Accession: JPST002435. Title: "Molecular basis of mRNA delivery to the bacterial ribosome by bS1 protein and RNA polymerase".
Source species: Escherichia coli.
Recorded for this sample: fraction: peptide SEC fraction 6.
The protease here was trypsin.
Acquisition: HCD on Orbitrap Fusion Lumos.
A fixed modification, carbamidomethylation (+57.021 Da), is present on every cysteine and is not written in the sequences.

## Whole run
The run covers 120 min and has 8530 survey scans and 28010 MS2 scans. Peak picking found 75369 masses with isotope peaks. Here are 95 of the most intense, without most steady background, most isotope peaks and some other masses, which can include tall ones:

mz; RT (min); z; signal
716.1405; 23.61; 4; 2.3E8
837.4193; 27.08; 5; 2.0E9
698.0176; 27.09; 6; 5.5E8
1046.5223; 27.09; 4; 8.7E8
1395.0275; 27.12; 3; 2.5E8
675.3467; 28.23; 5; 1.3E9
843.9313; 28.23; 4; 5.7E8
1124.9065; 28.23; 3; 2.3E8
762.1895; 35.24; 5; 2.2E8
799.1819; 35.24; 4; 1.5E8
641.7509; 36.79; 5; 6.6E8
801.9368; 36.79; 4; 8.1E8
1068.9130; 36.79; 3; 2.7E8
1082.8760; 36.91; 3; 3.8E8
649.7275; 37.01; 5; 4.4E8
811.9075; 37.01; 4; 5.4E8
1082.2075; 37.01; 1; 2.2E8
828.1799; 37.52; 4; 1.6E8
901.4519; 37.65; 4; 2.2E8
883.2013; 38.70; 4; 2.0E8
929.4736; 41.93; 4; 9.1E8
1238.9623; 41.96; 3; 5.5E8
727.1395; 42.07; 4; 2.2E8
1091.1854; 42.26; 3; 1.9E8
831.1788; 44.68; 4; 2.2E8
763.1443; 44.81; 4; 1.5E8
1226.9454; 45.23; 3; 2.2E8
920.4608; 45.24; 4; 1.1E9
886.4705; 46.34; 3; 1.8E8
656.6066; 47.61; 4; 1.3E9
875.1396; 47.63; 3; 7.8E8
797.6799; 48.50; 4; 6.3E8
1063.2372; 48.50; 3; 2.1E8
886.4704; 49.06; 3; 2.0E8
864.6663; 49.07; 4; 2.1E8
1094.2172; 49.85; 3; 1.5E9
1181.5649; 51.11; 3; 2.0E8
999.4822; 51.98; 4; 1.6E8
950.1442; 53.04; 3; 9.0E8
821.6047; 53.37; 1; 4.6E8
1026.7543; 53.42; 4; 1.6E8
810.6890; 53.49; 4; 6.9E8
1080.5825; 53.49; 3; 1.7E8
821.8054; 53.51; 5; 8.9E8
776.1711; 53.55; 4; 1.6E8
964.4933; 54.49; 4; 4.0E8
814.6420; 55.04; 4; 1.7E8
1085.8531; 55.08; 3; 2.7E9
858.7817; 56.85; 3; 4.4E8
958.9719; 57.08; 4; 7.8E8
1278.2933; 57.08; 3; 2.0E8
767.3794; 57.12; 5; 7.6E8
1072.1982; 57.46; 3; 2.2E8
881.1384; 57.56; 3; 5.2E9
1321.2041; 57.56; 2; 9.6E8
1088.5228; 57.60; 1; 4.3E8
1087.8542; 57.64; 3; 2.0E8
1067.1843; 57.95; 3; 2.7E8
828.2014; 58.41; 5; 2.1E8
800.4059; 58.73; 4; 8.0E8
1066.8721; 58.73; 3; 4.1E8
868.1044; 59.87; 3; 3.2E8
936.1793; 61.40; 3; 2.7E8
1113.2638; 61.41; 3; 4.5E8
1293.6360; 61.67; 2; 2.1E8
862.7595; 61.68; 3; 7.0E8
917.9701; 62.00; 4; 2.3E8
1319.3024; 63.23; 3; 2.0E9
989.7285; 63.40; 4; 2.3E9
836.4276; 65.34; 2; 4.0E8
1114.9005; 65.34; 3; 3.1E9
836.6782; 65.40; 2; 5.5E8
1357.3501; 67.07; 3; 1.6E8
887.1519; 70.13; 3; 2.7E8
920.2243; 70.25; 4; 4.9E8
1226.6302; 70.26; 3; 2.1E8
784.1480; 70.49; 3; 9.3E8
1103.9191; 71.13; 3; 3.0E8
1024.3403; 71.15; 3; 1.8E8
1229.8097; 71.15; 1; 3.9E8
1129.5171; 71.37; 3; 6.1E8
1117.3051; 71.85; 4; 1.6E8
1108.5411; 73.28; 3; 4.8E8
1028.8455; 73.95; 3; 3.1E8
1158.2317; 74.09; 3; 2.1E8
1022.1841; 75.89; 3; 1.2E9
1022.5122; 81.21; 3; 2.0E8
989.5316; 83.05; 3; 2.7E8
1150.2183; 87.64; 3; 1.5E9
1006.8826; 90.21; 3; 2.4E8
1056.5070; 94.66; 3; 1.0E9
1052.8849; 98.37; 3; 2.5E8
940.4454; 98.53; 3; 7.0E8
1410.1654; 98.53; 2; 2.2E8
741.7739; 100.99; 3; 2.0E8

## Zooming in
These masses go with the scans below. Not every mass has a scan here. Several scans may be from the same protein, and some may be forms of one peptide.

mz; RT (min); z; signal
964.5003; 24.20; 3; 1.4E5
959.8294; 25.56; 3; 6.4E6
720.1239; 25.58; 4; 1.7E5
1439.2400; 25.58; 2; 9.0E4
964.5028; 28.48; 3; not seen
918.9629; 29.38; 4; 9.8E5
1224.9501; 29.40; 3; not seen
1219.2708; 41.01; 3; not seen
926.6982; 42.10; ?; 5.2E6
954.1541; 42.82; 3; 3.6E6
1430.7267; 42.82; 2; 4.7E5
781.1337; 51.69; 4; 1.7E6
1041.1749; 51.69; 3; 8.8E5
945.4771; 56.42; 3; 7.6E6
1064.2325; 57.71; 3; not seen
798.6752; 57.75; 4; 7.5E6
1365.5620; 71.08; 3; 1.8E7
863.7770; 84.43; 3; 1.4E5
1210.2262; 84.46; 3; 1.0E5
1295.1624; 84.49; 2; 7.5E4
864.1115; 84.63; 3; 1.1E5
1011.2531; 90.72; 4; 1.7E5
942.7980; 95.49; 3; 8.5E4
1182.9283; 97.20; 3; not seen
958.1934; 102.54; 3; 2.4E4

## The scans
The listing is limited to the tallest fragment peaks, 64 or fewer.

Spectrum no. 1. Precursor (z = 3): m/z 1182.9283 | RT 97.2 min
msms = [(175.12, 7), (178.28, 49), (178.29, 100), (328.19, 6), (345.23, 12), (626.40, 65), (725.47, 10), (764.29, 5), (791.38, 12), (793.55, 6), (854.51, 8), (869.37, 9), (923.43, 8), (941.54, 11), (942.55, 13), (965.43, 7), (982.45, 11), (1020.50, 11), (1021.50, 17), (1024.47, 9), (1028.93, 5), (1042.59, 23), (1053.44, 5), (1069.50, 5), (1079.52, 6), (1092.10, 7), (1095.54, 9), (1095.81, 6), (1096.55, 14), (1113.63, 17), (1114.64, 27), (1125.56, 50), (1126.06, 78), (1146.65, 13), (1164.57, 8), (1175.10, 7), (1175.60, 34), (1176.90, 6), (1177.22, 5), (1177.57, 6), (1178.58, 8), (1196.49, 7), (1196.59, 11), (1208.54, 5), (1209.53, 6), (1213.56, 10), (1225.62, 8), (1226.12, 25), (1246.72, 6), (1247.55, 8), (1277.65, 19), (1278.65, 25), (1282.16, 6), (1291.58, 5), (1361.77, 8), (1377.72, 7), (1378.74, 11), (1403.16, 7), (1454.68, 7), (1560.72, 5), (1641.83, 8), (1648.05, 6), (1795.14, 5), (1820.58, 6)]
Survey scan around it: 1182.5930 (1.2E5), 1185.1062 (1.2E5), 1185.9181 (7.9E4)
Possible identities:
1. YDANEYLLLTVPLPFECETYATSEVPLAGLR at M+2 [0.99]
Source protein: HTH-type transcriptional regulator YqhC (yqhC, Q46855)
Matched peaks: 175.12 y_1, 345.23 y_3, 626.40 y_6, 725.47 y_7, 854.51 y_8, 941.54 y_9, 1042.59 y_10, 1113.63 y_11, 1020.50 y_18 2+, 1125.56 y_20 2+, 1175.10 y_21 2+, 1225.62 y_22 2+, 1282.16 y_23 2+, 869.37 b_7, 982.45 b_8, 1095.54 b_9, 1196.59 b_10, 965.43 b_8-NH3, 1178.58 b_10-H2O, 1277.65 b_11-H2O, 764.29 int. PFECET, 942.55 y_9 isotope, 1096.55 b_9 isotope, 1114.64 y_11 isotope, 1126.06 y_20 2+ isotope, 1175.60 y_21 2+ isotope, 1226.12 y_22 2+ isotope, 1278.65 b_11-H2O isotope

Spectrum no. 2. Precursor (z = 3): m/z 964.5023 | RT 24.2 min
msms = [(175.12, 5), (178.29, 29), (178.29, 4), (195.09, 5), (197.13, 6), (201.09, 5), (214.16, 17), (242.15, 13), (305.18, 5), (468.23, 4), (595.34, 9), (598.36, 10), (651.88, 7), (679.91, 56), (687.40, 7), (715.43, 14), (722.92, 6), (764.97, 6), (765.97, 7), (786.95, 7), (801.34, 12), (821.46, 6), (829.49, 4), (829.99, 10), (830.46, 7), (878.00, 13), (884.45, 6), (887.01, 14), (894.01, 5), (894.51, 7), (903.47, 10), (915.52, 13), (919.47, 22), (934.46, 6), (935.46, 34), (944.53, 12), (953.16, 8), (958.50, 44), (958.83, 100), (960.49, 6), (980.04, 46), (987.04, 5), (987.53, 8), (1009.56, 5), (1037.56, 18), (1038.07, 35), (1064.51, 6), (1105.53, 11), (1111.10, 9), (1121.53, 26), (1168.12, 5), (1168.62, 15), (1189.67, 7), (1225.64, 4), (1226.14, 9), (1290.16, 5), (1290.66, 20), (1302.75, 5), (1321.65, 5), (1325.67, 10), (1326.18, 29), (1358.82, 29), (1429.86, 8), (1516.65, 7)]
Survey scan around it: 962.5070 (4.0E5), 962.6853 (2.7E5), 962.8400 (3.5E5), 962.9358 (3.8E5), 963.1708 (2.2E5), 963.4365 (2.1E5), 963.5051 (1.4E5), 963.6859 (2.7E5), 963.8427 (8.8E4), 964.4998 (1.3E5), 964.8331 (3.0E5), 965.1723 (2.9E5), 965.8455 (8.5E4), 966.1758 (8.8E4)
Possible identities: no reliable match

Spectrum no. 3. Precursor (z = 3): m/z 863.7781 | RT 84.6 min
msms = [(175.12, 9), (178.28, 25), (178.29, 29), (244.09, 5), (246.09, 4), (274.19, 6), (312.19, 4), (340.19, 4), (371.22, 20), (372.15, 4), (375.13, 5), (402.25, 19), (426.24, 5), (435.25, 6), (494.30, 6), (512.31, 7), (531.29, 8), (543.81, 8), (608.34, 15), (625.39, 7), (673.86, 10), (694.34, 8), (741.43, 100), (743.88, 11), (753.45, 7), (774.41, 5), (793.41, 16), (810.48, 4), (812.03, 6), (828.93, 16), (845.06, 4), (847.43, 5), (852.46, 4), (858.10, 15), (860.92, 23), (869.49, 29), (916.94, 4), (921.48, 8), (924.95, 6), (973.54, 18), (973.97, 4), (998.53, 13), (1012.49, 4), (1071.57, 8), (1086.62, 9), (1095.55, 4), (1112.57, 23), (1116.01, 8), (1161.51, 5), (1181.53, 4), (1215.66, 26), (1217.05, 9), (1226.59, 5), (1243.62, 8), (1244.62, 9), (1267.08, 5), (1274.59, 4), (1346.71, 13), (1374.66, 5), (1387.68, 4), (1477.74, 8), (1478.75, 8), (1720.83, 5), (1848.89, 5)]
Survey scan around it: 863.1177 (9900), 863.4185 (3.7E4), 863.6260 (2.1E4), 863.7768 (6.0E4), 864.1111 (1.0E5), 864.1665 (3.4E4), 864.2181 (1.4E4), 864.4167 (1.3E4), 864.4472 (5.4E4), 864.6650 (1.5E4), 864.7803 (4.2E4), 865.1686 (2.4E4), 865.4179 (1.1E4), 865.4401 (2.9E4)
Possible identities:
1. TPLTVLQGYLEMMNEQPLEGAVR [0.95]
Source protein: Phosphate regulon sensor protein PhoR (phoR, P08400)
Matched peaks: 175.12 y_1, 274.19 y_2, 402.25 y_4, 531.29 y_5, 741.43 y_7, 371.22 y_7 2+, 869.49 y_8, 435.25 y_8 2+, 998.53 y_9, 1112.57 y_10, 1243.62 y_11, 1374.66 y_12, 312.19 b_3, 512.31 b_5, 625.39 b_6, 753.45 b_7, 810.48 b_8, 973.54 b_9, 1086.62 b_10, 1215.66 b_11, 1346.71 b_12, 1477.74 b_13, 1720.83 b_15, 1848.89 b_16, 852.46 y_8-NH3, 426.24 y_8-H2O 2+, 1095.55 y_10-NH3, 1226.59 y_11-NH3, 494.30 b_5-H2O, 858.10 precursor-NH3 3+, 244.09 int. NE, 246.09 int. MN, 340.19 int. PLE, 372.15 int. NEQ, 375.13 int. MNE, 1244.62 y_11 isotope, 1478.75 b_13 isotope

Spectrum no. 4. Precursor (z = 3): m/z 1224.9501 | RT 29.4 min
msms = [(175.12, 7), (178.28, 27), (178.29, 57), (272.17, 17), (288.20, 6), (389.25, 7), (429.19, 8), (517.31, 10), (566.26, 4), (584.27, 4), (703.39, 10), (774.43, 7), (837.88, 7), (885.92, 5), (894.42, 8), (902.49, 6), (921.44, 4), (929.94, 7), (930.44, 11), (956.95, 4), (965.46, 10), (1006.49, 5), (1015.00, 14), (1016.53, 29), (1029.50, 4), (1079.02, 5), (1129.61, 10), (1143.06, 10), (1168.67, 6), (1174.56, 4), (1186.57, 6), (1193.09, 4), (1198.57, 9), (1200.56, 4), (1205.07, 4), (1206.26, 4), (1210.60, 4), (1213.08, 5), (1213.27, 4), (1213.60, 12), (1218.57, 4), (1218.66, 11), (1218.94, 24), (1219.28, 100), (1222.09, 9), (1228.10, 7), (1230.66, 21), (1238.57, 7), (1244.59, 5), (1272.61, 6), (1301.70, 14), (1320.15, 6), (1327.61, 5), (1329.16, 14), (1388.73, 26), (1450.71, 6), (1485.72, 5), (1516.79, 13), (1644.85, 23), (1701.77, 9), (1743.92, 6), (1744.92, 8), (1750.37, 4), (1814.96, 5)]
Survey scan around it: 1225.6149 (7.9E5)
Possible identities:
1. QYHPDKFASGSQAEQLAAVQQSATINQAWQTLR [0.95]
Source protein: Co-chaperone protein HscB (hscB, P0A6M1)
Matched peaks: 175.12 y_1, 288.20 y_2, 389.25 y_3, 517.31 y_4, 703.39 y_5, 774.43 y_6, 902.49 y_7, 1016.53 y_8, 1129.61 y_9, 1230.66 y_10, 1301.70 y_11, 1388.73 y_12, 1516.79 y_13, 1644.85 y_14, 1743.92 y_15, 1814.96 y_16, 429.19 b_3, 837.88 b_15 2+, 894.42 b_16 2+, 929.94 b_17 2+, 965.46 b_18 2+, 1015.00 b_19 2+, 1079.02 b_20 2+, 1143.06 b_21 2+, 1186.57 b_22 2+, 1222.09 b_23 2+, 1272.61 b_24 2+, 1329.16 b_25 2+, 1485.72 b_28 2+, 1200.56 b_11-H2O, 885.92 b_16-NH3 2+, 921.44 b_17-NH3 2+, 956.95 b_18-NH3 2+, 1006.49 b_19-NH3 2+, 1213.08 b_23-H2O 2+, 1320.15 b_25-H2O 2+, 1218.94 precursor-H2O 3+, 1219.28 precursor-NH3 3+, 930.44 b_17 2+ isotope, 1744.92 y_15 isotope

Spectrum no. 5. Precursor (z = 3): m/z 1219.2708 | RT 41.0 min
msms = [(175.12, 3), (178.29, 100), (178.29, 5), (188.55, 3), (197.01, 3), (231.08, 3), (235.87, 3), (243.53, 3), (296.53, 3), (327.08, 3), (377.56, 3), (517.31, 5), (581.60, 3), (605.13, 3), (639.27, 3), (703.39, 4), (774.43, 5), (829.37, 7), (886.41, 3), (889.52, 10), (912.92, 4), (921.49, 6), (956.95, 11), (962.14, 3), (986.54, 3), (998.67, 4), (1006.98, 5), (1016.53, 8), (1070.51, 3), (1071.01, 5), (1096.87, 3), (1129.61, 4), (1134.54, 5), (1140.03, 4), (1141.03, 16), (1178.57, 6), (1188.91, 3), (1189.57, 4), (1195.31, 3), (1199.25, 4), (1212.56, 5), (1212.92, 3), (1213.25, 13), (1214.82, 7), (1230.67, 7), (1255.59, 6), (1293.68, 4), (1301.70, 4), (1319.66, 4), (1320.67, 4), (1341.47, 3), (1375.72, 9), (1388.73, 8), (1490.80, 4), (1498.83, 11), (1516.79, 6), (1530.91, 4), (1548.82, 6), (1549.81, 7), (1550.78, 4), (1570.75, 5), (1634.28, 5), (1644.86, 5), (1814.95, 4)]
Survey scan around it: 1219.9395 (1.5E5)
Relative to scan 4, this peptide measures about 17.04 Da lighter. The peaks in common include scan 4's y_8, y_9, y_10, y_11, y_12, y_13, y_14 and y_16. Shifted by that mass, divided by the ion's charge: scan 4's b_15 2+ to 829.37, b_18 2+ to 956.95, b_20 2+ to 1070.51, b_21 2+ to 1134.54.
Possible identities:
1. [-17.0265]-QYHPDKFASGSQAEQLAAVQQSATINQAWQTLR [0.90]
Source protein: Co-chaperone protein HscB (hscB, P0A6M1)
Matched peaks: 175.12 y_1, 517.31 y_4, 703.39 y_5, 774.43 y_6, 1016.53 y_8, 1129.61 y_9, 1230.67 y_10, 1301.70 y_11, 1388.73 y_12, 1516.79 y_13, 1644.86 y_14, 1814.95 y_16, 829.37 b_15 2+, 956.95 b_18 2+, 1070.51 b_20 2+, 1134.54 b_21 2+, 1634.28 b_30 2+, 912.92 b_17-NH3 2+, 1255.59 b_24-NH3 2+, 1071.01 b_20 2+ isotope

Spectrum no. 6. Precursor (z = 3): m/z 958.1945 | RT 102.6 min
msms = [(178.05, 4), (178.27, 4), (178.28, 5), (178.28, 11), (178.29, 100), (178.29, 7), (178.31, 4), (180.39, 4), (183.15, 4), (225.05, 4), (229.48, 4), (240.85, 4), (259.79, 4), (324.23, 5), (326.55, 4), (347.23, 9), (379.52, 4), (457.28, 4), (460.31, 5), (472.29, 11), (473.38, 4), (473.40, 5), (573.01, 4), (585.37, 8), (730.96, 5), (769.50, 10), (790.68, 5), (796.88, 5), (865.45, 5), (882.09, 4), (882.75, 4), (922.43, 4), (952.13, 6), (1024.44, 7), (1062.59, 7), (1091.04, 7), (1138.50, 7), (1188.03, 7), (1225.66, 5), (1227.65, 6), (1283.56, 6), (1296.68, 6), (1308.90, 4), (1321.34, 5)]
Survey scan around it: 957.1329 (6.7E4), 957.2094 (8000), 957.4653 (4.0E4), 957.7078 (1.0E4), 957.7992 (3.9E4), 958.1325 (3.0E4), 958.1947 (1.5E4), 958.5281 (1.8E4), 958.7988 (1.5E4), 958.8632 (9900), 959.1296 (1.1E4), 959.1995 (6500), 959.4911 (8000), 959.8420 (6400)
Possible identities: not identified

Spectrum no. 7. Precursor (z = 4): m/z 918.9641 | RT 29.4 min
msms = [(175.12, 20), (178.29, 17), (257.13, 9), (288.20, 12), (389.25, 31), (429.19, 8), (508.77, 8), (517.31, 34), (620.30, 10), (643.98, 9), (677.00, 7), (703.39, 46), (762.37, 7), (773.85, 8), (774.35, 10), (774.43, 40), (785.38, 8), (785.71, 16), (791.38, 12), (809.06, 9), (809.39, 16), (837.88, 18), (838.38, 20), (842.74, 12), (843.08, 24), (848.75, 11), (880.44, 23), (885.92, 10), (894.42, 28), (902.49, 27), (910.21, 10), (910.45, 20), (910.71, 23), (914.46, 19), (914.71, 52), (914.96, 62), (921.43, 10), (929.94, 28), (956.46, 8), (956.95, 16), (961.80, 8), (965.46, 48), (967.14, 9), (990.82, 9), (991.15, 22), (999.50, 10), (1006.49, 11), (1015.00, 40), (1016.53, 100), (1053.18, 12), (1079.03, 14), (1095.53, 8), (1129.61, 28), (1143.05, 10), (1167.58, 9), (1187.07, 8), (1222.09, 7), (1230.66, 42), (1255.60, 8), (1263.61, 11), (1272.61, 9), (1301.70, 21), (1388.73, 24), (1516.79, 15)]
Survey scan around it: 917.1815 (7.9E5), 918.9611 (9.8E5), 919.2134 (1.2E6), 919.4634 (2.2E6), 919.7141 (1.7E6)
Same neutral mass as scan 4, at another charge and at about the same time. Shared peaks include that scan's y_6, y_7, y_8, y_9, y_10, y_11, y_12 and y_13.
Possible identities:
1. QYHPDKFASGSQAEQLAAVQQSATINQAWQTLR [0.99]
Source protein: Co-chaperone protein HscB (hscB, P0A6M1)
Matched peaks: 175.12 y_1, 288.20 y_2, 389.25 y_3, 517.31 y_4, 703.39 y_5, 774.43 y_6, 902.49 y_7, 1016.53 y_8, 508.77 y_8 2+, 1129.61 y_9, 1230.66 y_10, 1301.70 y_11, 1388.73 y_12, 1516.79 y_13, 429.19 b_3, 257.13 b_6 3+, 773.85 b_14 2+, 837.88 b_15 2+, 894.42 b_16 2+, 929.94 b_17 2+, 620.30 b_17 3+, 965.46 b_18 2+, 643.98 b_18 3+, 1015.00 b_19 2+, 677.00 b_19 3+, 1079.03 b_20 2+, 1143.05 b_21 2+, 762.37 b_21 3+, 791.38 b_22 3+, 1222.09 b_23 2+, 1272.61 b_24 2+, 848.75 b_24 3+, 967.14 b_27 3+, 990.82 b_28 3+, 1095.53 b_30 3+, 999.50 y_8-NH3, 885.92 b_16-NH3 2+, 921.43 b_17-NH3 2+, 956.46 b_18-H2O 2+, 956.95 b_18-NH3 2+, 1006.49 b_19-NH3 2+, 1263.61 b_24-H2O 2+, 914.46 precursor-H2O 4+, 914.71 precursor-NH3 4+, 774.35 b_14 2+ isotope, 838.38 b_15 2+ isotope, 914.96 precursor-NH3 4+ isotope, 991.15 b_28 3+ isotope

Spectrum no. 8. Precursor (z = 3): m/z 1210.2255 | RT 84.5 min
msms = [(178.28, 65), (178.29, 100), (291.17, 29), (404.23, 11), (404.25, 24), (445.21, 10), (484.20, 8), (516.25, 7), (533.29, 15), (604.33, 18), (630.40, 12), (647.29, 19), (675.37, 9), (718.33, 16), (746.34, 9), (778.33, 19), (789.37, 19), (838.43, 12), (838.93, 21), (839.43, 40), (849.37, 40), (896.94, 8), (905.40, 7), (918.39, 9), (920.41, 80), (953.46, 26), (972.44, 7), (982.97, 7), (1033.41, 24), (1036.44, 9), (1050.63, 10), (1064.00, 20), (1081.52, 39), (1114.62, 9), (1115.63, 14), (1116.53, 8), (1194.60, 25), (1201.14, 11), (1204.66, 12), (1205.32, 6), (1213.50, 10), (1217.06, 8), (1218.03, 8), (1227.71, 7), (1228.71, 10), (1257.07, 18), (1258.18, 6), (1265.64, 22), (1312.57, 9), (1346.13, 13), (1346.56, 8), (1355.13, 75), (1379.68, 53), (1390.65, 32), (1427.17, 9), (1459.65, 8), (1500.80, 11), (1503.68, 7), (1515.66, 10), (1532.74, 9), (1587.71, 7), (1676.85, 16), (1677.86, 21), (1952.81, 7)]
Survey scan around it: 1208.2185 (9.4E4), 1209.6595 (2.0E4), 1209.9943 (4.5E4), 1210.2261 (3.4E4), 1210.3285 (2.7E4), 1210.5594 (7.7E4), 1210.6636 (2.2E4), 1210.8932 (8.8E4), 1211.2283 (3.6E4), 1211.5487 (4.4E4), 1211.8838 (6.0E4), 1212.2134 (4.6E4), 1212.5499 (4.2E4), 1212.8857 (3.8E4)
Possible identities:
1. AMLEAMMAAPVGDDVYGDDPTVNALQDYAAELSGK [0.99]
Source protein: Low specificity L-threonine aldolase (ltaE, P58319)
Matched peaks: 291.17 y_3, 404.25 y_4, 533.29 y_5, 604.33 y_6, 675.37 y_7, 838.43 y_8, 953.46 y_9, 1081.52 y_10, 1194.60 y_11, 1265.64 y_12, 1379.68 y_13, 1676.85 y_16, 838.93 y_16 2+, 1064.00 y_20 2+, 1257.07 y_24 2+, 1355.13 y_26 2+, 1390.65 y_27 2+, 445.21 b_4, 516.25 b_5, 647.29 b_6, 778.33 b_7, 849.37 b_8, 920.41 b_9, 1116.53 b_11, 1952.81 b_19, 1346.13 y_26-H2O 2+, 484.20 int. PVGDD, 839.43 y_16 2+ isotope, 1677.86 y_16 isotope
Probable second peptide in the scan: AALNADCDGQAGLQELAGNATMLFYMTEEGQEGR, charge 3, m/z 1211.22; its peaks: 905.40 y_8, 1036.44 y_9, 1346.56 y_11, 1459.65 y_12

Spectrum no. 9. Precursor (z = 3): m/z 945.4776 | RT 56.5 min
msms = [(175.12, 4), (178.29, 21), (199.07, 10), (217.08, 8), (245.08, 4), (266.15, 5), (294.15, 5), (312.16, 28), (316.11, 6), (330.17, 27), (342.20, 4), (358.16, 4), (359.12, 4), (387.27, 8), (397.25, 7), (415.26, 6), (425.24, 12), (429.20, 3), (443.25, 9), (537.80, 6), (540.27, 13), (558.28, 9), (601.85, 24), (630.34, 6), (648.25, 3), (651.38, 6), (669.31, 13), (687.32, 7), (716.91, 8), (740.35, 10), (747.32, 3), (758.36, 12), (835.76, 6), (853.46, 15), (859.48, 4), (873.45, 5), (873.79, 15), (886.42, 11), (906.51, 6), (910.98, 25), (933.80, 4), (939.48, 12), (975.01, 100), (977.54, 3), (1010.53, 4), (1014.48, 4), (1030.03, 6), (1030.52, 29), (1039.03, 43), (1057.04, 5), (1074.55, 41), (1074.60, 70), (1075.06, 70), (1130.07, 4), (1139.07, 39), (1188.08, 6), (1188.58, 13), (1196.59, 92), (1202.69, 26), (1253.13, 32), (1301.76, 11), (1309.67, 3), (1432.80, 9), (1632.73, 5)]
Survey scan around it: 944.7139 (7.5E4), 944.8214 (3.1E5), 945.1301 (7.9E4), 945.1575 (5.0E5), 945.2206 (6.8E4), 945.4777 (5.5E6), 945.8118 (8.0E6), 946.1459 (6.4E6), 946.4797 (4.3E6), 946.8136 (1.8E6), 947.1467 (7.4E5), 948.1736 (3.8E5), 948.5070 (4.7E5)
Possible identities:
1. ESLLDEAQGADCLMVKPAGAYLDIVR [0.98]
Source protein: Delta-aminolevulinic acid dehydratase (hemB, P0ACB2)
Matched peaks: 175.12 y_1, 387.27 y_3, 906.51 y_8, 977.54 y_9, 1074.60 y_10, 537.80 y_10 2+, 1202.69 y_11, 601.85 y_11 2+, 1301.76 y_12, 651.38 y_12 2+, 1432.80 y_13, 716.91 y_13 2+, 853.46 y_15 2+, 910.98 y_16 2+, 975.01 y_18 2+, 1039.03 y_19 2+, 1074.55 y_20 2+, 1139.07 y_21 2+, 1196.59 y_22 2+, 1253.13 y_23 2+, 835.76 y_23 3+, 1309.67 y_24 2+, 873.45 y_24 3+, 217.08 b_2, 330.17 b_3, 443.25 b_4, 558.28 b_5, 687.32 b_6, 758.36 b_7, 886.42 b_8, 1014.48 b_10, 1632.73 b_15, 1030.03 y_19-H2O 2+, 1030.52 y_19-NH3 2+, 1130.07 y_21-H2O 2+, 1188.08 y_22-NH3 2+, 199.07 b_2-H2O, 312.16 b_3-H2O, 540.27 b_5-H2O, 669.31 b_6-H2O, 740.35 b_7-H2O, 415.26 a_4, 939.48 precursor-H2O 3+, 245.08 int. DE, 316.11 int. DEA, 342.20 int. LLD, 358.16 int. LDE, 429.20 int. LDEA, 873.79 y_24 3+ isotope, 1075.06 y_20 2+ isotope, 1188.58 y_22-NH3 2+ isotope

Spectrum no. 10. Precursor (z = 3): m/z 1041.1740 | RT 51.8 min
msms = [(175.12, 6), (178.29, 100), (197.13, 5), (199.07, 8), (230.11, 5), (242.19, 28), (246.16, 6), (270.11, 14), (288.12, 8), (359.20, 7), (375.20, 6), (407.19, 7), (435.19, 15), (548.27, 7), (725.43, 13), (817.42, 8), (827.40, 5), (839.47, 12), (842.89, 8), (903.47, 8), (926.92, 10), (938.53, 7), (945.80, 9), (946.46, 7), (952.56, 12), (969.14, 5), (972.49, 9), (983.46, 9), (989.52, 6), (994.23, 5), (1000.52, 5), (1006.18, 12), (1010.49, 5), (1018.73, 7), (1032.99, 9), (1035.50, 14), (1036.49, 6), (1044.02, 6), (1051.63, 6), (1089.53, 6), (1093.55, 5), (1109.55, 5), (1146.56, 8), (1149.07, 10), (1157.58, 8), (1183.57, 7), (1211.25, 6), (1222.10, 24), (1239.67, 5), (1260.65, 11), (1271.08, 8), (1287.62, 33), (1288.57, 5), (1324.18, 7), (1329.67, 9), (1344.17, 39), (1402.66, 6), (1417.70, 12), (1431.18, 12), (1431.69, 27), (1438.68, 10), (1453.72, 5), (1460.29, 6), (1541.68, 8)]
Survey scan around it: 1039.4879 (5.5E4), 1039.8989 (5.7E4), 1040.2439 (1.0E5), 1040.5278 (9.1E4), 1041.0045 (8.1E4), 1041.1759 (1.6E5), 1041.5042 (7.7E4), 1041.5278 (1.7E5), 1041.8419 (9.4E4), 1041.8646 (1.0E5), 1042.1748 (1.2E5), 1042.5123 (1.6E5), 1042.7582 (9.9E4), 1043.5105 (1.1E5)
Possible identities:
1. DTAFLMEQLELREELDEIEQAKDEAR [0.90]
Source protein: Co-chaperone protein HscB (hscB, P0A6M1)
Matched peaks: 175.12 y_1, 246.16 y_2, 375.20 y_3, 817.42 y_7, 946.46 y_8, 972.49 y_16 2+, 1093.55 y_18 2+, 1157.58 y_19 2+, 1222.10 y_20 2+, 1287.62 y_21 2+, 1344.17 y_22 2+, 1417.70 y_23 2+, 969.14 y_24 3+, 288.12 b_3, 435.19 b_4, 548.27 b_5, 1438.68 b_24 2+, 1149.07 y_19-NH3 2+, 199.07 b_2-H2O, 270.11 b_3-H2O, 407.19 a_4, 1035.50 precursor-NH3 3+

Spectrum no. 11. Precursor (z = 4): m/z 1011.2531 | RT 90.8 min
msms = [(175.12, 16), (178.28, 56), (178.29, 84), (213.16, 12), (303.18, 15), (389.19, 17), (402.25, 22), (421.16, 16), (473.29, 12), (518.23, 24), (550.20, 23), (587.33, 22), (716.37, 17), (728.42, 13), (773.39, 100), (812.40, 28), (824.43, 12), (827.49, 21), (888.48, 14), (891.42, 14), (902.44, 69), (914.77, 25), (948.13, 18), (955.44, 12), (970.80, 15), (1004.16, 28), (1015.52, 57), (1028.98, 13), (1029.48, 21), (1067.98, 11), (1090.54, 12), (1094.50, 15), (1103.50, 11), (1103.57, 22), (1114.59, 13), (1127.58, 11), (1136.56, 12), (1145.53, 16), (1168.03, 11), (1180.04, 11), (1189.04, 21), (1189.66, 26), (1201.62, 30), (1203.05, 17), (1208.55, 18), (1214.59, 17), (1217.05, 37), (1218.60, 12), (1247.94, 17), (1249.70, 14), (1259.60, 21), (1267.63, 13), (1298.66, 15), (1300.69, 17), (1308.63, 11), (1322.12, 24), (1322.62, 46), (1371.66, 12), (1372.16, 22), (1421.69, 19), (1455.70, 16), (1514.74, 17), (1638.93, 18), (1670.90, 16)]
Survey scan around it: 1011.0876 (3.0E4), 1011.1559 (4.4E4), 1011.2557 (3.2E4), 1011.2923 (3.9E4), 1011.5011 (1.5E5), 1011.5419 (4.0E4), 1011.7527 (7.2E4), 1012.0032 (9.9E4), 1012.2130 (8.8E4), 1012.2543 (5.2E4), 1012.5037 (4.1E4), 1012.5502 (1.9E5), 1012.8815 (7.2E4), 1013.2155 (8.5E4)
Possible identities:
1. GFYAEHDGKPFFDGLVEFMTSGPIVVSVLEGENAVQR [0.90]
Source protein: Nucleoside diphosphate kinase (ndk, P0A764)
Matched peaks: 175.12 y_1, 303.18 y_2, 402.25 y_3, 473.29 y_4, 587.33 y_5, 716.37 y_6, 773.39 y_7, 902.44 y_8, 1015.52 y_9, 1114.59 y_10, 1201.62 y_11, 1300.69 y_12, 955.44 b_17 2+, 1028.98 b_18 2+, 1094.50 b_19 2+, 1217.05 b_22 2+, 1322.12 b_24 2+, 1371.66 b_25 2+, 914.77 b_25 3+, 1090.54 b_30 3+, 1208.55 b_22-NH3 2+, 1455.70 b_27-H2O 2+, 213.16 int. LV, 1029.48 b_18 2+ isotope, 1322.62 b_24 2+ isotope, 1372.16 b_25 2+ isotope

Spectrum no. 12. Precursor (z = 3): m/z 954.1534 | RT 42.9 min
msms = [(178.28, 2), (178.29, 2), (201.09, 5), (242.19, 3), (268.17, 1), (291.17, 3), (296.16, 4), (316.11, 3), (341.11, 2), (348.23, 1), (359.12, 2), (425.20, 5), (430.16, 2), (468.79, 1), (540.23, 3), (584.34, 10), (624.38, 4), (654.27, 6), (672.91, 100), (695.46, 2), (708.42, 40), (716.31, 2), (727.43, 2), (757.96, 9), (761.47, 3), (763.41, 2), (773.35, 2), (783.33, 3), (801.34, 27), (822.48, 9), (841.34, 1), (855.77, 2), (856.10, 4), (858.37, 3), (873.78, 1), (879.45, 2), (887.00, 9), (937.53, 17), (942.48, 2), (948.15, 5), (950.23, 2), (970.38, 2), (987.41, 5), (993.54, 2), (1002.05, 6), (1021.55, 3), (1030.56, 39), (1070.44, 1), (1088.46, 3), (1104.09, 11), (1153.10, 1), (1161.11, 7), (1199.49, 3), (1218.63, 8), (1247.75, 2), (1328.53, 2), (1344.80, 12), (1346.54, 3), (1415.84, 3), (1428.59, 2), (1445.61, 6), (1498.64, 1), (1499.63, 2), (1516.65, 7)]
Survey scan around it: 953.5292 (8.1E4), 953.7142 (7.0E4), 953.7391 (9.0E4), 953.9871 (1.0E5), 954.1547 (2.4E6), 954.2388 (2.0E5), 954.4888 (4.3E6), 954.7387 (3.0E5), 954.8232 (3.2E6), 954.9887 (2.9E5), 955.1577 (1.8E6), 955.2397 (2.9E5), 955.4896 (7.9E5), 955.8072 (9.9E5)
Possible identities:
1. [-17.0265]-QLAEDNFGETEEVAPPTLRPVPPVSGK [0.99]
Source protein: PEP-dependent dihydroxyacetone kinase, phosphoryl donor subunit DhaM (dhaM, P37349)
Matched peaks: 291.17 y_3, 584.34 y_6, 468.79 y_9 2+, 1247.75 y_12, 624.38 y_12 2+, 1344.80 y_13, 672.91 y_13 2+, 1415.84 y_14, 708.42 y_14 2+, 757.96 y_15 2+, 822.48 y_16 2+, 887.00 y_17 2+, 937.53 y_18 2+, 1002.05 y_19 2+, 1030.56 y_20 2+, 1104.09 y_21 2+, 1161.11 y_22 2+, 1218.63 y_23 2+, 855.77 y_24 3+, 879.45 y_25 3+, 296.16 b_3, 425.20 b_4, 540.23 b_5, 654.27 b_6, 801.34 b_7, 858.37 b_8, 987.41 b_9, 1088.46 b_10, 1346.54 b_12, 1445.61 b_13, 1516.65 b_14, 993.54 y_19-NH3 2+, 1021.55 y_20-H2O 2+, 783.33 b_7-H2O, 841.34 b_8-NH3, 970.38 b_9-NH3, 1070.44 b_10-H2O, 1199.49 b_11-H2O, 1328.53 b_12-H2O, 1428.59 b_13-NH3, 1498.64 b_14-H2O, 1499.63 b_14-NH3, 268.17 a_3, 773.35 a_7, 948.15 precursor-H2O 3+, 201.09 int. AE, 316.11 int. AED, 341.11 int. EDN-H2O, 359.12 int. EDN, 430.16 int. AEDN, 856.10 y_24 3+ isotope

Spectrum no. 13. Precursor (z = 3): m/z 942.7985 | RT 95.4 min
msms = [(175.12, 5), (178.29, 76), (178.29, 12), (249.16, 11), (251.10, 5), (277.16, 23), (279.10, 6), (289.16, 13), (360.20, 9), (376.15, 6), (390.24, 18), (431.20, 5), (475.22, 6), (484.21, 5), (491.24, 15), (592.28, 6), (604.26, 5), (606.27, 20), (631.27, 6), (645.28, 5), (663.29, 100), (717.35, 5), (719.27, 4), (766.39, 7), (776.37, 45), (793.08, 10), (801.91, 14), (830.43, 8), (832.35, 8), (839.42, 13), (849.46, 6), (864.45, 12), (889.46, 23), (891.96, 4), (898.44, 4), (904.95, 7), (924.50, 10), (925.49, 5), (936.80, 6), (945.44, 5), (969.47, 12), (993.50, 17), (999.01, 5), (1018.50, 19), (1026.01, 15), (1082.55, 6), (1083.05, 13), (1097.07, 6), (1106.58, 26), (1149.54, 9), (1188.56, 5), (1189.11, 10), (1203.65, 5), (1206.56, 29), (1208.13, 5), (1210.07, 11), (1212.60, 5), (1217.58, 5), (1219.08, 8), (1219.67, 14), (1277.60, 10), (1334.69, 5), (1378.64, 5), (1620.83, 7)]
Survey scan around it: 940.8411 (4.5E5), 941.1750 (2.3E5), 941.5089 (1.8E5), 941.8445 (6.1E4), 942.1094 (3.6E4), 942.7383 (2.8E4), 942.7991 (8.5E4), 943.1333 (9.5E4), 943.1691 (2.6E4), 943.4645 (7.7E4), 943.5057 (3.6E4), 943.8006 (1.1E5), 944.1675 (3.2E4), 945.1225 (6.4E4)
Possible identities:
1. YILPDYVEILDGGTAGMELLGDMANR [0.99]
Source protein: Hydrogenase 2 maturation protease (hybD, P37182)
Matched peaks: 175.12 y_1, 289.16 y_2, 360.20 y_3, 491.24 y_4, 606.27 y_5, 663.29 y_6, 776.37 y_7, 889.46 y_8, 1018.50 y_9, 1149.54 y_10, 1206.56 y_11, 1277.60 y_12, 1378.64 y_13, 1219.08 y_23 2+, 277.16 b_2, 390.24 b_3, 864.45 b_7, 993.50 b_8, 1106.58 b_9, 1219.67 b_10, 1334.69 b_11, 1620.83 b_15, 645.28 y_6-H2O, 1188.56 y_11-H2O, 1210.07 y_23-H2O 2+, 249.16 a_2, 936.80 precursor-H2O 3+, 251.10 int. DY-CO, 279.10 int. DY, 376.15 int. PDY, 431.20 int. GMEL, 475.22 int. PDYV, 604.26 int. PDYVE, 717.35 int. PDYVEI

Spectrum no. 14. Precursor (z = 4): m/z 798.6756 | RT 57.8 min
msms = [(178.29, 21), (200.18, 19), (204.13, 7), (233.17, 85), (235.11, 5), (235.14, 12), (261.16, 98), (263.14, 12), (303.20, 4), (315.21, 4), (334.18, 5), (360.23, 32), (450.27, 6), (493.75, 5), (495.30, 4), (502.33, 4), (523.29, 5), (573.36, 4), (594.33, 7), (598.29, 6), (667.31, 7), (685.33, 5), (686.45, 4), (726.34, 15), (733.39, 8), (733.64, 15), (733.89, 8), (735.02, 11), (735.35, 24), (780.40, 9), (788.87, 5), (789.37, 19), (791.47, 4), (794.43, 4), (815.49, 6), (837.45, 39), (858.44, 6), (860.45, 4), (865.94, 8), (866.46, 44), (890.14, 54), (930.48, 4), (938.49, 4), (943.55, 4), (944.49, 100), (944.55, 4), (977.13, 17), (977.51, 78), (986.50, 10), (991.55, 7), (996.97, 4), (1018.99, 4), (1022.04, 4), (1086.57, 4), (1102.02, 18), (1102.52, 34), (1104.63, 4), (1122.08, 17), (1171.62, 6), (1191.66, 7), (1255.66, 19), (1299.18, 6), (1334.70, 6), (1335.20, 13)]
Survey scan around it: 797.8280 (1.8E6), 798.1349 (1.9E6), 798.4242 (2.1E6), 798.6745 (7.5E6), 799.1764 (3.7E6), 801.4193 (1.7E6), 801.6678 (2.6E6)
Possible identities:
1. FLVYASPAVAEALKGEESHSLAEVEIFVGK at M+1 [0.99]
Source protein: Ribonuclease G (rng, P0A9J2)
Matched peaks: 204.13 y_2, 303.20 y_3, 450.27 y_4, 791.47 y_7, 991.55 y_9, 1104.63 y_10, 1191.66 y_11, 865.94 y_16 2+, 1022.04 y_19 2+, 1086.57 y_20 2+, 1122.08 y_21 2+, 1171.62 y_22 2+, 1255.66 y_24 2+, 837.45 y_24 3+, 1299.18 y_25 2+, 866.46 y_25 3+, 1334.70 y_26 2+, 890.14 y_26 3+, 944.49 y_27 3+, 977.51 y_28 3+, 733.39 y_28 4+, 261.16 b_2, 360.23 b_3, 523.29 b_4, 594.33 b_5, 233.17 a_2, 495.30 a_4, 235.11 int. YA, 235.14 int. VY-CO, 263.14 int. VY, 334.18 int. VYA, 733.64 y_28 4+ isotope, 733.89 y_28 4+ 2nd isotope, 1335.20 y_26 2+ isotope

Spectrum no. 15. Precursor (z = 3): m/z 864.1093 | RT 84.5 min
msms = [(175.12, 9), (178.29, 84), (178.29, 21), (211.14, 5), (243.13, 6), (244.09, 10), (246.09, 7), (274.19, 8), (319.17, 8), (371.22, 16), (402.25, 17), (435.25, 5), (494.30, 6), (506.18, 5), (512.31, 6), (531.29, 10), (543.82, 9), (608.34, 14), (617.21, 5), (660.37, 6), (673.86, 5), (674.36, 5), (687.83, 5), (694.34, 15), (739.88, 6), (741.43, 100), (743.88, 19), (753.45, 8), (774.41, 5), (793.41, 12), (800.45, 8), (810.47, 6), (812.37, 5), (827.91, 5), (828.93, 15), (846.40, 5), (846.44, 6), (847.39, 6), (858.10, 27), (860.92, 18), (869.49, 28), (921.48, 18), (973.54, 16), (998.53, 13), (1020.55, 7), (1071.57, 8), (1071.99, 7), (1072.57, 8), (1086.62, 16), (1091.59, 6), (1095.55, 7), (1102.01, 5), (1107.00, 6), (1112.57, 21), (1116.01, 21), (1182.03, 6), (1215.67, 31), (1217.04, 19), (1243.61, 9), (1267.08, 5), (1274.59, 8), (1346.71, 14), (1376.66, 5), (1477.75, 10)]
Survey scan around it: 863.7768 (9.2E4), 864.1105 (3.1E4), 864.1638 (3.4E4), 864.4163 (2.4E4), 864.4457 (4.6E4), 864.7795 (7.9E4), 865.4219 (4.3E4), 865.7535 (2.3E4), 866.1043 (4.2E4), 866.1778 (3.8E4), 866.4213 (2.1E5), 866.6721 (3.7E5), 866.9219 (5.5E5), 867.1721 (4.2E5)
Possible identities:
1. TPLTVLQGYLEMMNEQPLEGAVR at M+1 [0.90]
Source protein: Phosphate regulon sensor protein PhoR (phoR, P08400)
Matched peaks: 175.12 y_1, 274.19 y_2, 402.25 y_4, 531.29 y_5, 741.43 y_7, 371.22 y_7 2+, 869.49 y_8, 435.25 y_8 2+, 998.53 y_9, 1112.57 y_10, 1243.61 y_11, 687.83 y_12 2+, 512.31 b_5, 753.45 b_7, 810.47 b_8, 973.54 b_9, 1086.62 b_10, 1215.67 b_11, 1346.71 b_12, 1477.75 b_13, 1095.55 y_10-NH3, 494.30 b_5-H2O, 858.10 precursor-NH3 3+, 211.14 int. PL, 243.13 int. LE, 244.09 int. NE, 246.09 int. MN, 506.18 int. EMMN

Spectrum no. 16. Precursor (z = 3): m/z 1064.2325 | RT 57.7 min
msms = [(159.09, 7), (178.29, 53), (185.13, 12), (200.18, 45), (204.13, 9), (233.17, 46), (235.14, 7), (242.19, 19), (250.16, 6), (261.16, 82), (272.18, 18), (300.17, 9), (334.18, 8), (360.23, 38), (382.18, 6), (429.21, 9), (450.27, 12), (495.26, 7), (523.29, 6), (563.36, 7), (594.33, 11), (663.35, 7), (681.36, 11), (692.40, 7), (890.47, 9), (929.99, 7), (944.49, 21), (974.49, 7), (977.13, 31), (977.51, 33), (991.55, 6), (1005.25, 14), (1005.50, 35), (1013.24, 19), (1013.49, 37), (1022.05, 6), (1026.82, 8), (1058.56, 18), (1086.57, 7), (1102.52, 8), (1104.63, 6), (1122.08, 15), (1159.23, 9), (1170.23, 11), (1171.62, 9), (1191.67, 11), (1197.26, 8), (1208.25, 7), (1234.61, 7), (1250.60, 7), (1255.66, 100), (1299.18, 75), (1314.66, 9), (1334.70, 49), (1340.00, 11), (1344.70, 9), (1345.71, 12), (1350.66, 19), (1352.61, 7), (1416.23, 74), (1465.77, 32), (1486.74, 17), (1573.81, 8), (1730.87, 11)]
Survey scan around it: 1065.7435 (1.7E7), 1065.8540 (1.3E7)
Possible identities:
1. FLVYASPAVAEALKGEESHSLAEVEIFVGK [0.99]
Source protein: Ribonuclease G (rng, P0A9J2)
Matched peaks: 204.13 y_2, 450.27 y_4, 563.36 y_5, 692.40 y_6, 991.55 y_9, 1104.63 y_10, 1191.67 y_11, 1730.87 y_16, 929.99 y_17 2+, 1022.05 y_19 2+, 1086.57 y_20 2+, 1122.08 y_21 2+, 1171.62 y_22 2+, 1255.66 y_24 2+, 1299.18 y_25 2+, 1334.70 y_26 2+, 1416.23 y_27 2+, 944.49 y_27 3+, 1465.77 y_28 2+, 261.16 b_2, 360.23 b_3, 523.29 b_4, 594.33 b_5, 681.36 b_6, 1314.66 b_25 2+, 977.51 y_18-H2O 2+, 663.35 b_6-H2O, 233.17 a_2, 1058.56 precursor-NH3 3+, 185.13 int. AL, 242.19 int. LK, 334.18 int. VYA

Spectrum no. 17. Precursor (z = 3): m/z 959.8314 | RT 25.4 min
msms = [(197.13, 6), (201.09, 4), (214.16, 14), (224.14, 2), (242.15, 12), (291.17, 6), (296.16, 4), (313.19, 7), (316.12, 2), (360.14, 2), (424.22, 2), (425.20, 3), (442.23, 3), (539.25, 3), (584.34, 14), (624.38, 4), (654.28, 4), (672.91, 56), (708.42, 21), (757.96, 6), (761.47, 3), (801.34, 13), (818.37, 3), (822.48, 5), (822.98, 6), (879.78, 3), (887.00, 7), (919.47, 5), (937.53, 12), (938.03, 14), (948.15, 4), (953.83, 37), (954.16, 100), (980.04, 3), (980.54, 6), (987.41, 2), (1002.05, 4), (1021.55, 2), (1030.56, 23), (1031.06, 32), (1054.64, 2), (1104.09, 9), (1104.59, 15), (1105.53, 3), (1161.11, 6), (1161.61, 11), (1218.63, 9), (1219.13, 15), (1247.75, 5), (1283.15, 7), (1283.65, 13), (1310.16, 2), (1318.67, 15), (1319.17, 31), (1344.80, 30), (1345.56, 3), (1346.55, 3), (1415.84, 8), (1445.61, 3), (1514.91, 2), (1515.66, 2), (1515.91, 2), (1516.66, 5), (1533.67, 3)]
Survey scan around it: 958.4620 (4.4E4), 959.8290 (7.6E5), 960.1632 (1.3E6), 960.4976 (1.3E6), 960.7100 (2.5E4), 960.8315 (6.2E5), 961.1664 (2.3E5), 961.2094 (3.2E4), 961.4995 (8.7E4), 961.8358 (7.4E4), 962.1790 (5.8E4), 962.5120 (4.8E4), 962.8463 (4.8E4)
Against scan 12, this peptide measures about 17.03 Da heavier. Shared peaks include scan 12's y_16 2+, y_17 2+, y_18 2+, y_19 2+, y_20 2+, y_21 2+, y_22 2+ and y_23 2+. Shifted by that mass: scan 12's b_3 to 313.19, b_4 to 442.23, b_7 to 818.37, b_14 to 1533.67.
Possible identities:
1. QLAEDNFGETEEVAPPTLRPVPPVSGK [0.99]
Source protein: PEP-dependent dihydroxyacetone kinase, phosphoryl donor subunit DhaM (dhaM, P37349)
Matched peaks: 291.17 y_3, 584.34 y_6, 1247.75 y_12, 624.38 y_12 2+, 1344.80 y_13, 672.91 y_13 2+, 1415.84 y_14, 708.42 y_14 2+, 1514.91 y_15, 757.96 y_15 2+, 822.48 y_16 2+, 887.00 y_17 2+, 937.53 y_18 2+, 1002.05 y_19 2+, 1030.56 y_20 2+, 1104.09 y_21 2+, 1161.11 y_22 2+, 1218.63 y_23 2+, 1283.15 y_24 2+, 1318.67 y_25 2+, 242.15 b_2, 313.19 b_3, 442.23 b_4, 818.37 b_7, 1533.67 b_14, 1021.55 y_20-H2O 2+, 1310.16 y_25-NH3 2+, 224.14 b_2-H2O, 296.16 b_3-NH3, 424.22 b_4-H2O, 425.20 b_4-NH3, 539.25 b_5-H2O, 654.28 b_6-NH3, 801.34 b_7-NH3, 987.41 b_9-NH3, 1345.56 b_12-H2O, 1346.55 b_12-NH3, 1445.61 b_13-NH3, 1515.66 b_14-H2O, 1516.66 b_14-NH3, 214.16 a_2, 953.83 precursor-H2O 3+, 954.16 precursor-NH3 3+, 197.13 int. PV, 201.09 int. AE, 316.12 int. AED, 360.14 int. ETE, 822.98 y_16 2+ isotope, 938.03 y_18 2+ isotope, 1031.06 y_20 2+ isotope, 1104.59 y_21 2+ isotope, 1161.61 y_22 2+ isotope, 1219.13 y_23 2+ isotope, 1283.65 y_24 2+ isotope, 1319.17 y_25 2+ isotope, 1515.91 y_15 isotope

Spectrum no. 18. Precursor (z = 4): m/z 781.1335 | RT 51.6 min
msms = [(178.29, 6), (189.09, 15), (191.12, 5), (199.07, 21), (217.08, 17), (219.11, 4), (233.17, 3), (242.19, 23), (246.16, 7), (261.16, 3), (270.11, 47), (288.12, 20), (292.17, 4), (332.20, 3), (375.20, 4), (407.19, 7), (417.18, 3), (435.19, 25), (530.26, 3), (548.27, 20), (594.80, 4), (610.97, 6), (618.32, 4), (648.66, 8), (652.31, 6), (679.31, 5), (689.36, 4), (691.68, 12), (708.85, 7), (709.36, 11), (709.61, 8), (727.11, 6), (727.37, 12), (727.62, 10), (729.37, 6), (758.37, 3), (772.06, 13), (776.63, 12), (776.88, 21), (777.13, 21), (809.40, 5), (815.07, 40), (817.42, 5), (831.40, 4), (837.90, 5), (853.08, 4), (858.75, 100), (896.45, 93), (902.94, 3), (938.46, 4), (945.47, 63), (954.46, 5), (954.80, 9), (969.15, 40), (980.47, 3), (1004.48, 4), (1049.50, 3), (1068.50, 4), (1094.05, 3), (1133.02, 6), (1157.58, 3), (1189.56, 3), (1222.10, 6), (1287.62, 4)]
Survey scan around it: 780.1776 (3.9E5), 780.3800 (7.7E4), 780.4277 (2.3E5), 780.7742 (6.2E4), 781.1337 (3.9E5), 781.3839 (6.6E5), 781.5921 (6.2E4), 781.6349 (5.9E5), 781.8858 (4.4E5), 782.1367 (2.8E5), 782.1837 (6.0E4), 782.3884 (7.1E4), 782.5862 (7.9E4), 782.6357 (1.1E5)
Same neutral mass as scan 10, at another charge and at about the same time. The peaks in common include that scan's b_5, y_2, y_3, y_7, y_19 2+, y_20 2+, y_21 2+ and y_24 3+.
Possible identities:
1. DTAFLMEQLELREELDEIEQAKDEAR [0.99]
Source protein: Co-chaperone protein HscB (hscB, P0A6M1)
Matched peaks: 246.16 y_2, 375.20 y_3, 618.32 y_5, 689.36 y_6, 817.42 y_7, 594.80 y_10 2+, 652.31 y_11 2+, 708.85 y_12 2+, 837.90 y_14 2+, 610.97 y_15 3+, 648.66 y_16 3+, 691.68 y_17 3+, 729.37 y_18 3+, 1157.58 y_19 2+, 772.06 y_19 3+, 1222.10 y_20 2+, 815.07 y_20 3+, 1287.62 y_21 2+, 858.75 y_21 3+, 896.45 y_22 3+, 945.47 y_23 3+, 709.36 y_23 4+, 969.15 y_24 3+, 727.11 y_24 4+, 217.08 b_2, 288.12 b_3, 435.19 b_4, 548.27 b_5, 679.31 b_6, 1049.50 b_9, 199.07 b_2-H2O, 270.11 b_3-H2O, 417.18 b_4-H2O, 530.26 b_5-H2O, 189.09 a_2, 407.19 a_4, 776.63 precursor-H2O 4+, 776.88 precursor-NH3 4+, 191.12 int. AF-CO, 219.11 int. AF, 233.17 int. FL-CO, 261.16 int. FL, 332.20 int. AFL, 709.61 y_23 4+ isotope, 727.37 y_24 4+ isotope, 727.62 y_24 4+ 2nd isotope, 777.13 precursor-NH3 4+ isotope

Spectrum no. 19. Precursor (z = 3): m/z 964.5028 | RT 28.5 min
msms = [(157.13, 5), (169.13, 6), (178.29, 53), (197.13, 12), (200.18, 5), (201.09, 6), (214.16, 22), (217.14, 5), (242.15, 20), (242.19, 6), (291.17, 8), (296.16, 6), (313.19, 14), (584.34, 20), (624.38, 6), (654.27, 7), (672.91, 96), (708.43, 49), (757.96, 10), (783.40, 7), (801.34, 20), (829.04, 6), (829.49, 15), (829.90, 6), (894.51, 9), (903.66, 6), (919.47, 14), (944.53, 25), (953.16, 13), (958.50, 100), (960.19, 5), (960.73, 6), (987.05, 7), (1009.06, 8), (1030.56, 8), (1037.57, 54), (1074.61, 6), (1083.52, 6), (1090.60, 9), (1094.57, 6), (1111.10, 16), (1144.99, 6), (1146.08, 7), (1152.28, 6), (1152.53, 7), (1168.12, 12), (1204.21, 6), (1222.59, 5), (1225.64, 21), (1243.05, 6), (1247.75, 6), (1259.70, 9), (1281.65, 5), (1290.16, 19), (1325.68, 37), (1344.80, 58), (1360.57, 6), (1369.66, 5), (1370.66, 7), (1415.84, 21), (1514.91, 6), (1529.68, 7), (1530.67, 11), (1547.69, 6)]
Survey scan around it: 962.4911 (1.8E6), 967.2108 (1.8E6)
Against scan 17, the neutral mass is about 14.01 Da heavier. The peaks in common include that scan's y_12, y_12 2+, y_13, y_13 2+, y_14, y_14 2+, y_15 and y_15 2+. Moved by the same mass, divided by the ion's charge: that scan's b_14 to 1547.69, y_16 2+ to 829.49, y_18 2+ to 944.53, y_19 2+ to 1009.06, y_20 2+ to 1037.57.
Possible identities:
1. QLAEDNFGETEE[+14.0157]VAPPTLRPVPPVSGK [0.85]
2. QLAEDNFGETE[+14.0157]EVAPPTLRPVPPVSGK [0.05]
The doubt is over which residue is modified.
Source protein: PEP-dependent dihydroxyacetone kinase, phosphoryl donor subunit DhaM (dhaM, P37349)
Matched peaks under the best match: 291.17 y_3, 584.34 y_6, 1247.75 y_12, 624.38 y_12 2+, 1344.80 y_13, 672.91 y_13 2+, 1415.84 y_14, 708.43 y_14 2+, 1514.91 y_15, 757.96 y_15 2+, 829.49 y_16 2+, 944.53 y_18 2+, 1009.06 y_19 2+, 1037.57 y_20 2+, 1111.10 y_21 2+, 1168.12 y_22 2+, 1225.64 y_23 2+, 1290.16 y_24 2+, 1325.68 y_25 2+, 242.15 b_2, 313.19 b_3, 1547.69 b_14, 1281.65 y_24-NH3 2+, 296.16 b_3-NH3, 654.27 b_6-NH3, 801.34 b_7-NH3, 1360.57 b_12-NH3, 1529.68 b_14-H2O, 1530.67 b_14-NH3, 1146.08 b_21-NH3 2+, 214.16 a_2, 958.50 precursor-H2O 3+, 169.13 int. PV-CO, 197.13 int. PV, 201.09 int. AE

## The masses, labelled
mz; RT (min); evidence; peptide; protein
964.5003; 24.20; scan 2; unassigned; -
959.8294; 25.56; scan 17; QLAEDNFGETEEVAPPTLRPVPPVSGK; dhaM
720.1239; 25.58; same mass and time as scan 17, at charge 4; QLAEDNFGETEEVAPPTLRPVPPVSGK; dhaM
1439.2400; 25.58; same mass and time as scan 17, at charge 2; QLAEDNFGETEEVAPPTLRPVPPVSGK; dhaM
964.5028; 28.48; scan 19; QLAEDNFGETEE[+14.0157]VAPPTLRPVPPVSGK (site uncertain); dhaM
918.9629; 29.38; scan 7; QYHPDKFASGSQAEQLAAVQQSATINQAWQTLR; hscB
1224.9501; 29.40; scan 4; QYHPDKFASGSQAEQLAAVQQSATINQAWQTLR; hscB
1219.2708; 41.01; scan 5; [-17.0265]-QYHPDKFASGSQAEQLAAVQQSATINQAWQTLR; hscB
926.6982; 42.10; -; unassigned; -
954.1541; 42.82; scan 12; [-17.0265]-QLAEDNFGETEEVAPPTLRPVPPVSGK; dhaM
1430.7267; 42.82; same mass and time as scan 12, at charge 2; [-17.0265]-QLAEDNFGETEEVAPPTLRPVPPVSGK; dhaM
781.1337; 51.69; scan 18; DTAFLMEQLELREELDEIEQAKDEAR; hscB
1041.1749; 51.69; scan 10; DTAFLMEQLELREELDEIEQAKDEAR; hscB
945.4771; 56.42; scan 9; ESLLDEAQGADCLMVKPAGAYLDIVR; hemB
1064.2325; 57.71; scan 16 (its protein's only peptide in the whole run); FLVYASPAVAEALKGEESHSLAEVEIFVGK; rng (rests on one peptide)
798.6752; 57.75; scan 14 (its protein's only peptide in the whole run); FLVYASPAVAEALKGEESHSLAEVEIFVGK at M+1; rng (rests on one peptide)
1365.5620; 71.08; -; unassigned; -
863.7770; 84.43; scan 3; TPLTVLQGYLEMMNEQPLEGAVR; phoR
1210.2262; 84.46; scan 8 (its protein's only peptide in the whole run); AMLEAMMAAPVGDDVYGDDPTVNALQDYAAELSGK; ltaE (rests on one peptide)
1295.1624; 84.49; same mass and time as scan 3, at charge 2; TPLTVLQGYLEMMNEQPLEGAVR; phoR
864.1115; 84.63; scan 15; TPLTVLQGYLEMMNEQPLEGAVR at M+1; phoR
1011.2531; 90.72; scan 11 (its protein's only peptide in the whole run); GFYAEHDGKPFFDGLVEFMTSGPIVVSVLEGENAVQR; ndk (rests on one peptide)
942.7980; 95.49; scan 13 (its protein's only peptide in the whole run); YILPDYVEILDGGTAGMELLGDMANR; hybD (rests on one peptide)
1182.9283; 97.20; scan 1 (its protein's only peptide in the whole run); YDANEYLLLTVPLPFECETYATSEVPLAGLR at M+2; yqhC (rests on one peptide)
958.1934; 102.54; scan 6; unassigned; -

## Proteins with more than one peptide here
- Scans 4, 5, 7, 10 and 18: 2 peptides of Co-chaperone protein HscB (hscB, P0A6M1). These scans cover residues 30-62 and 88-113 of its 171 residues.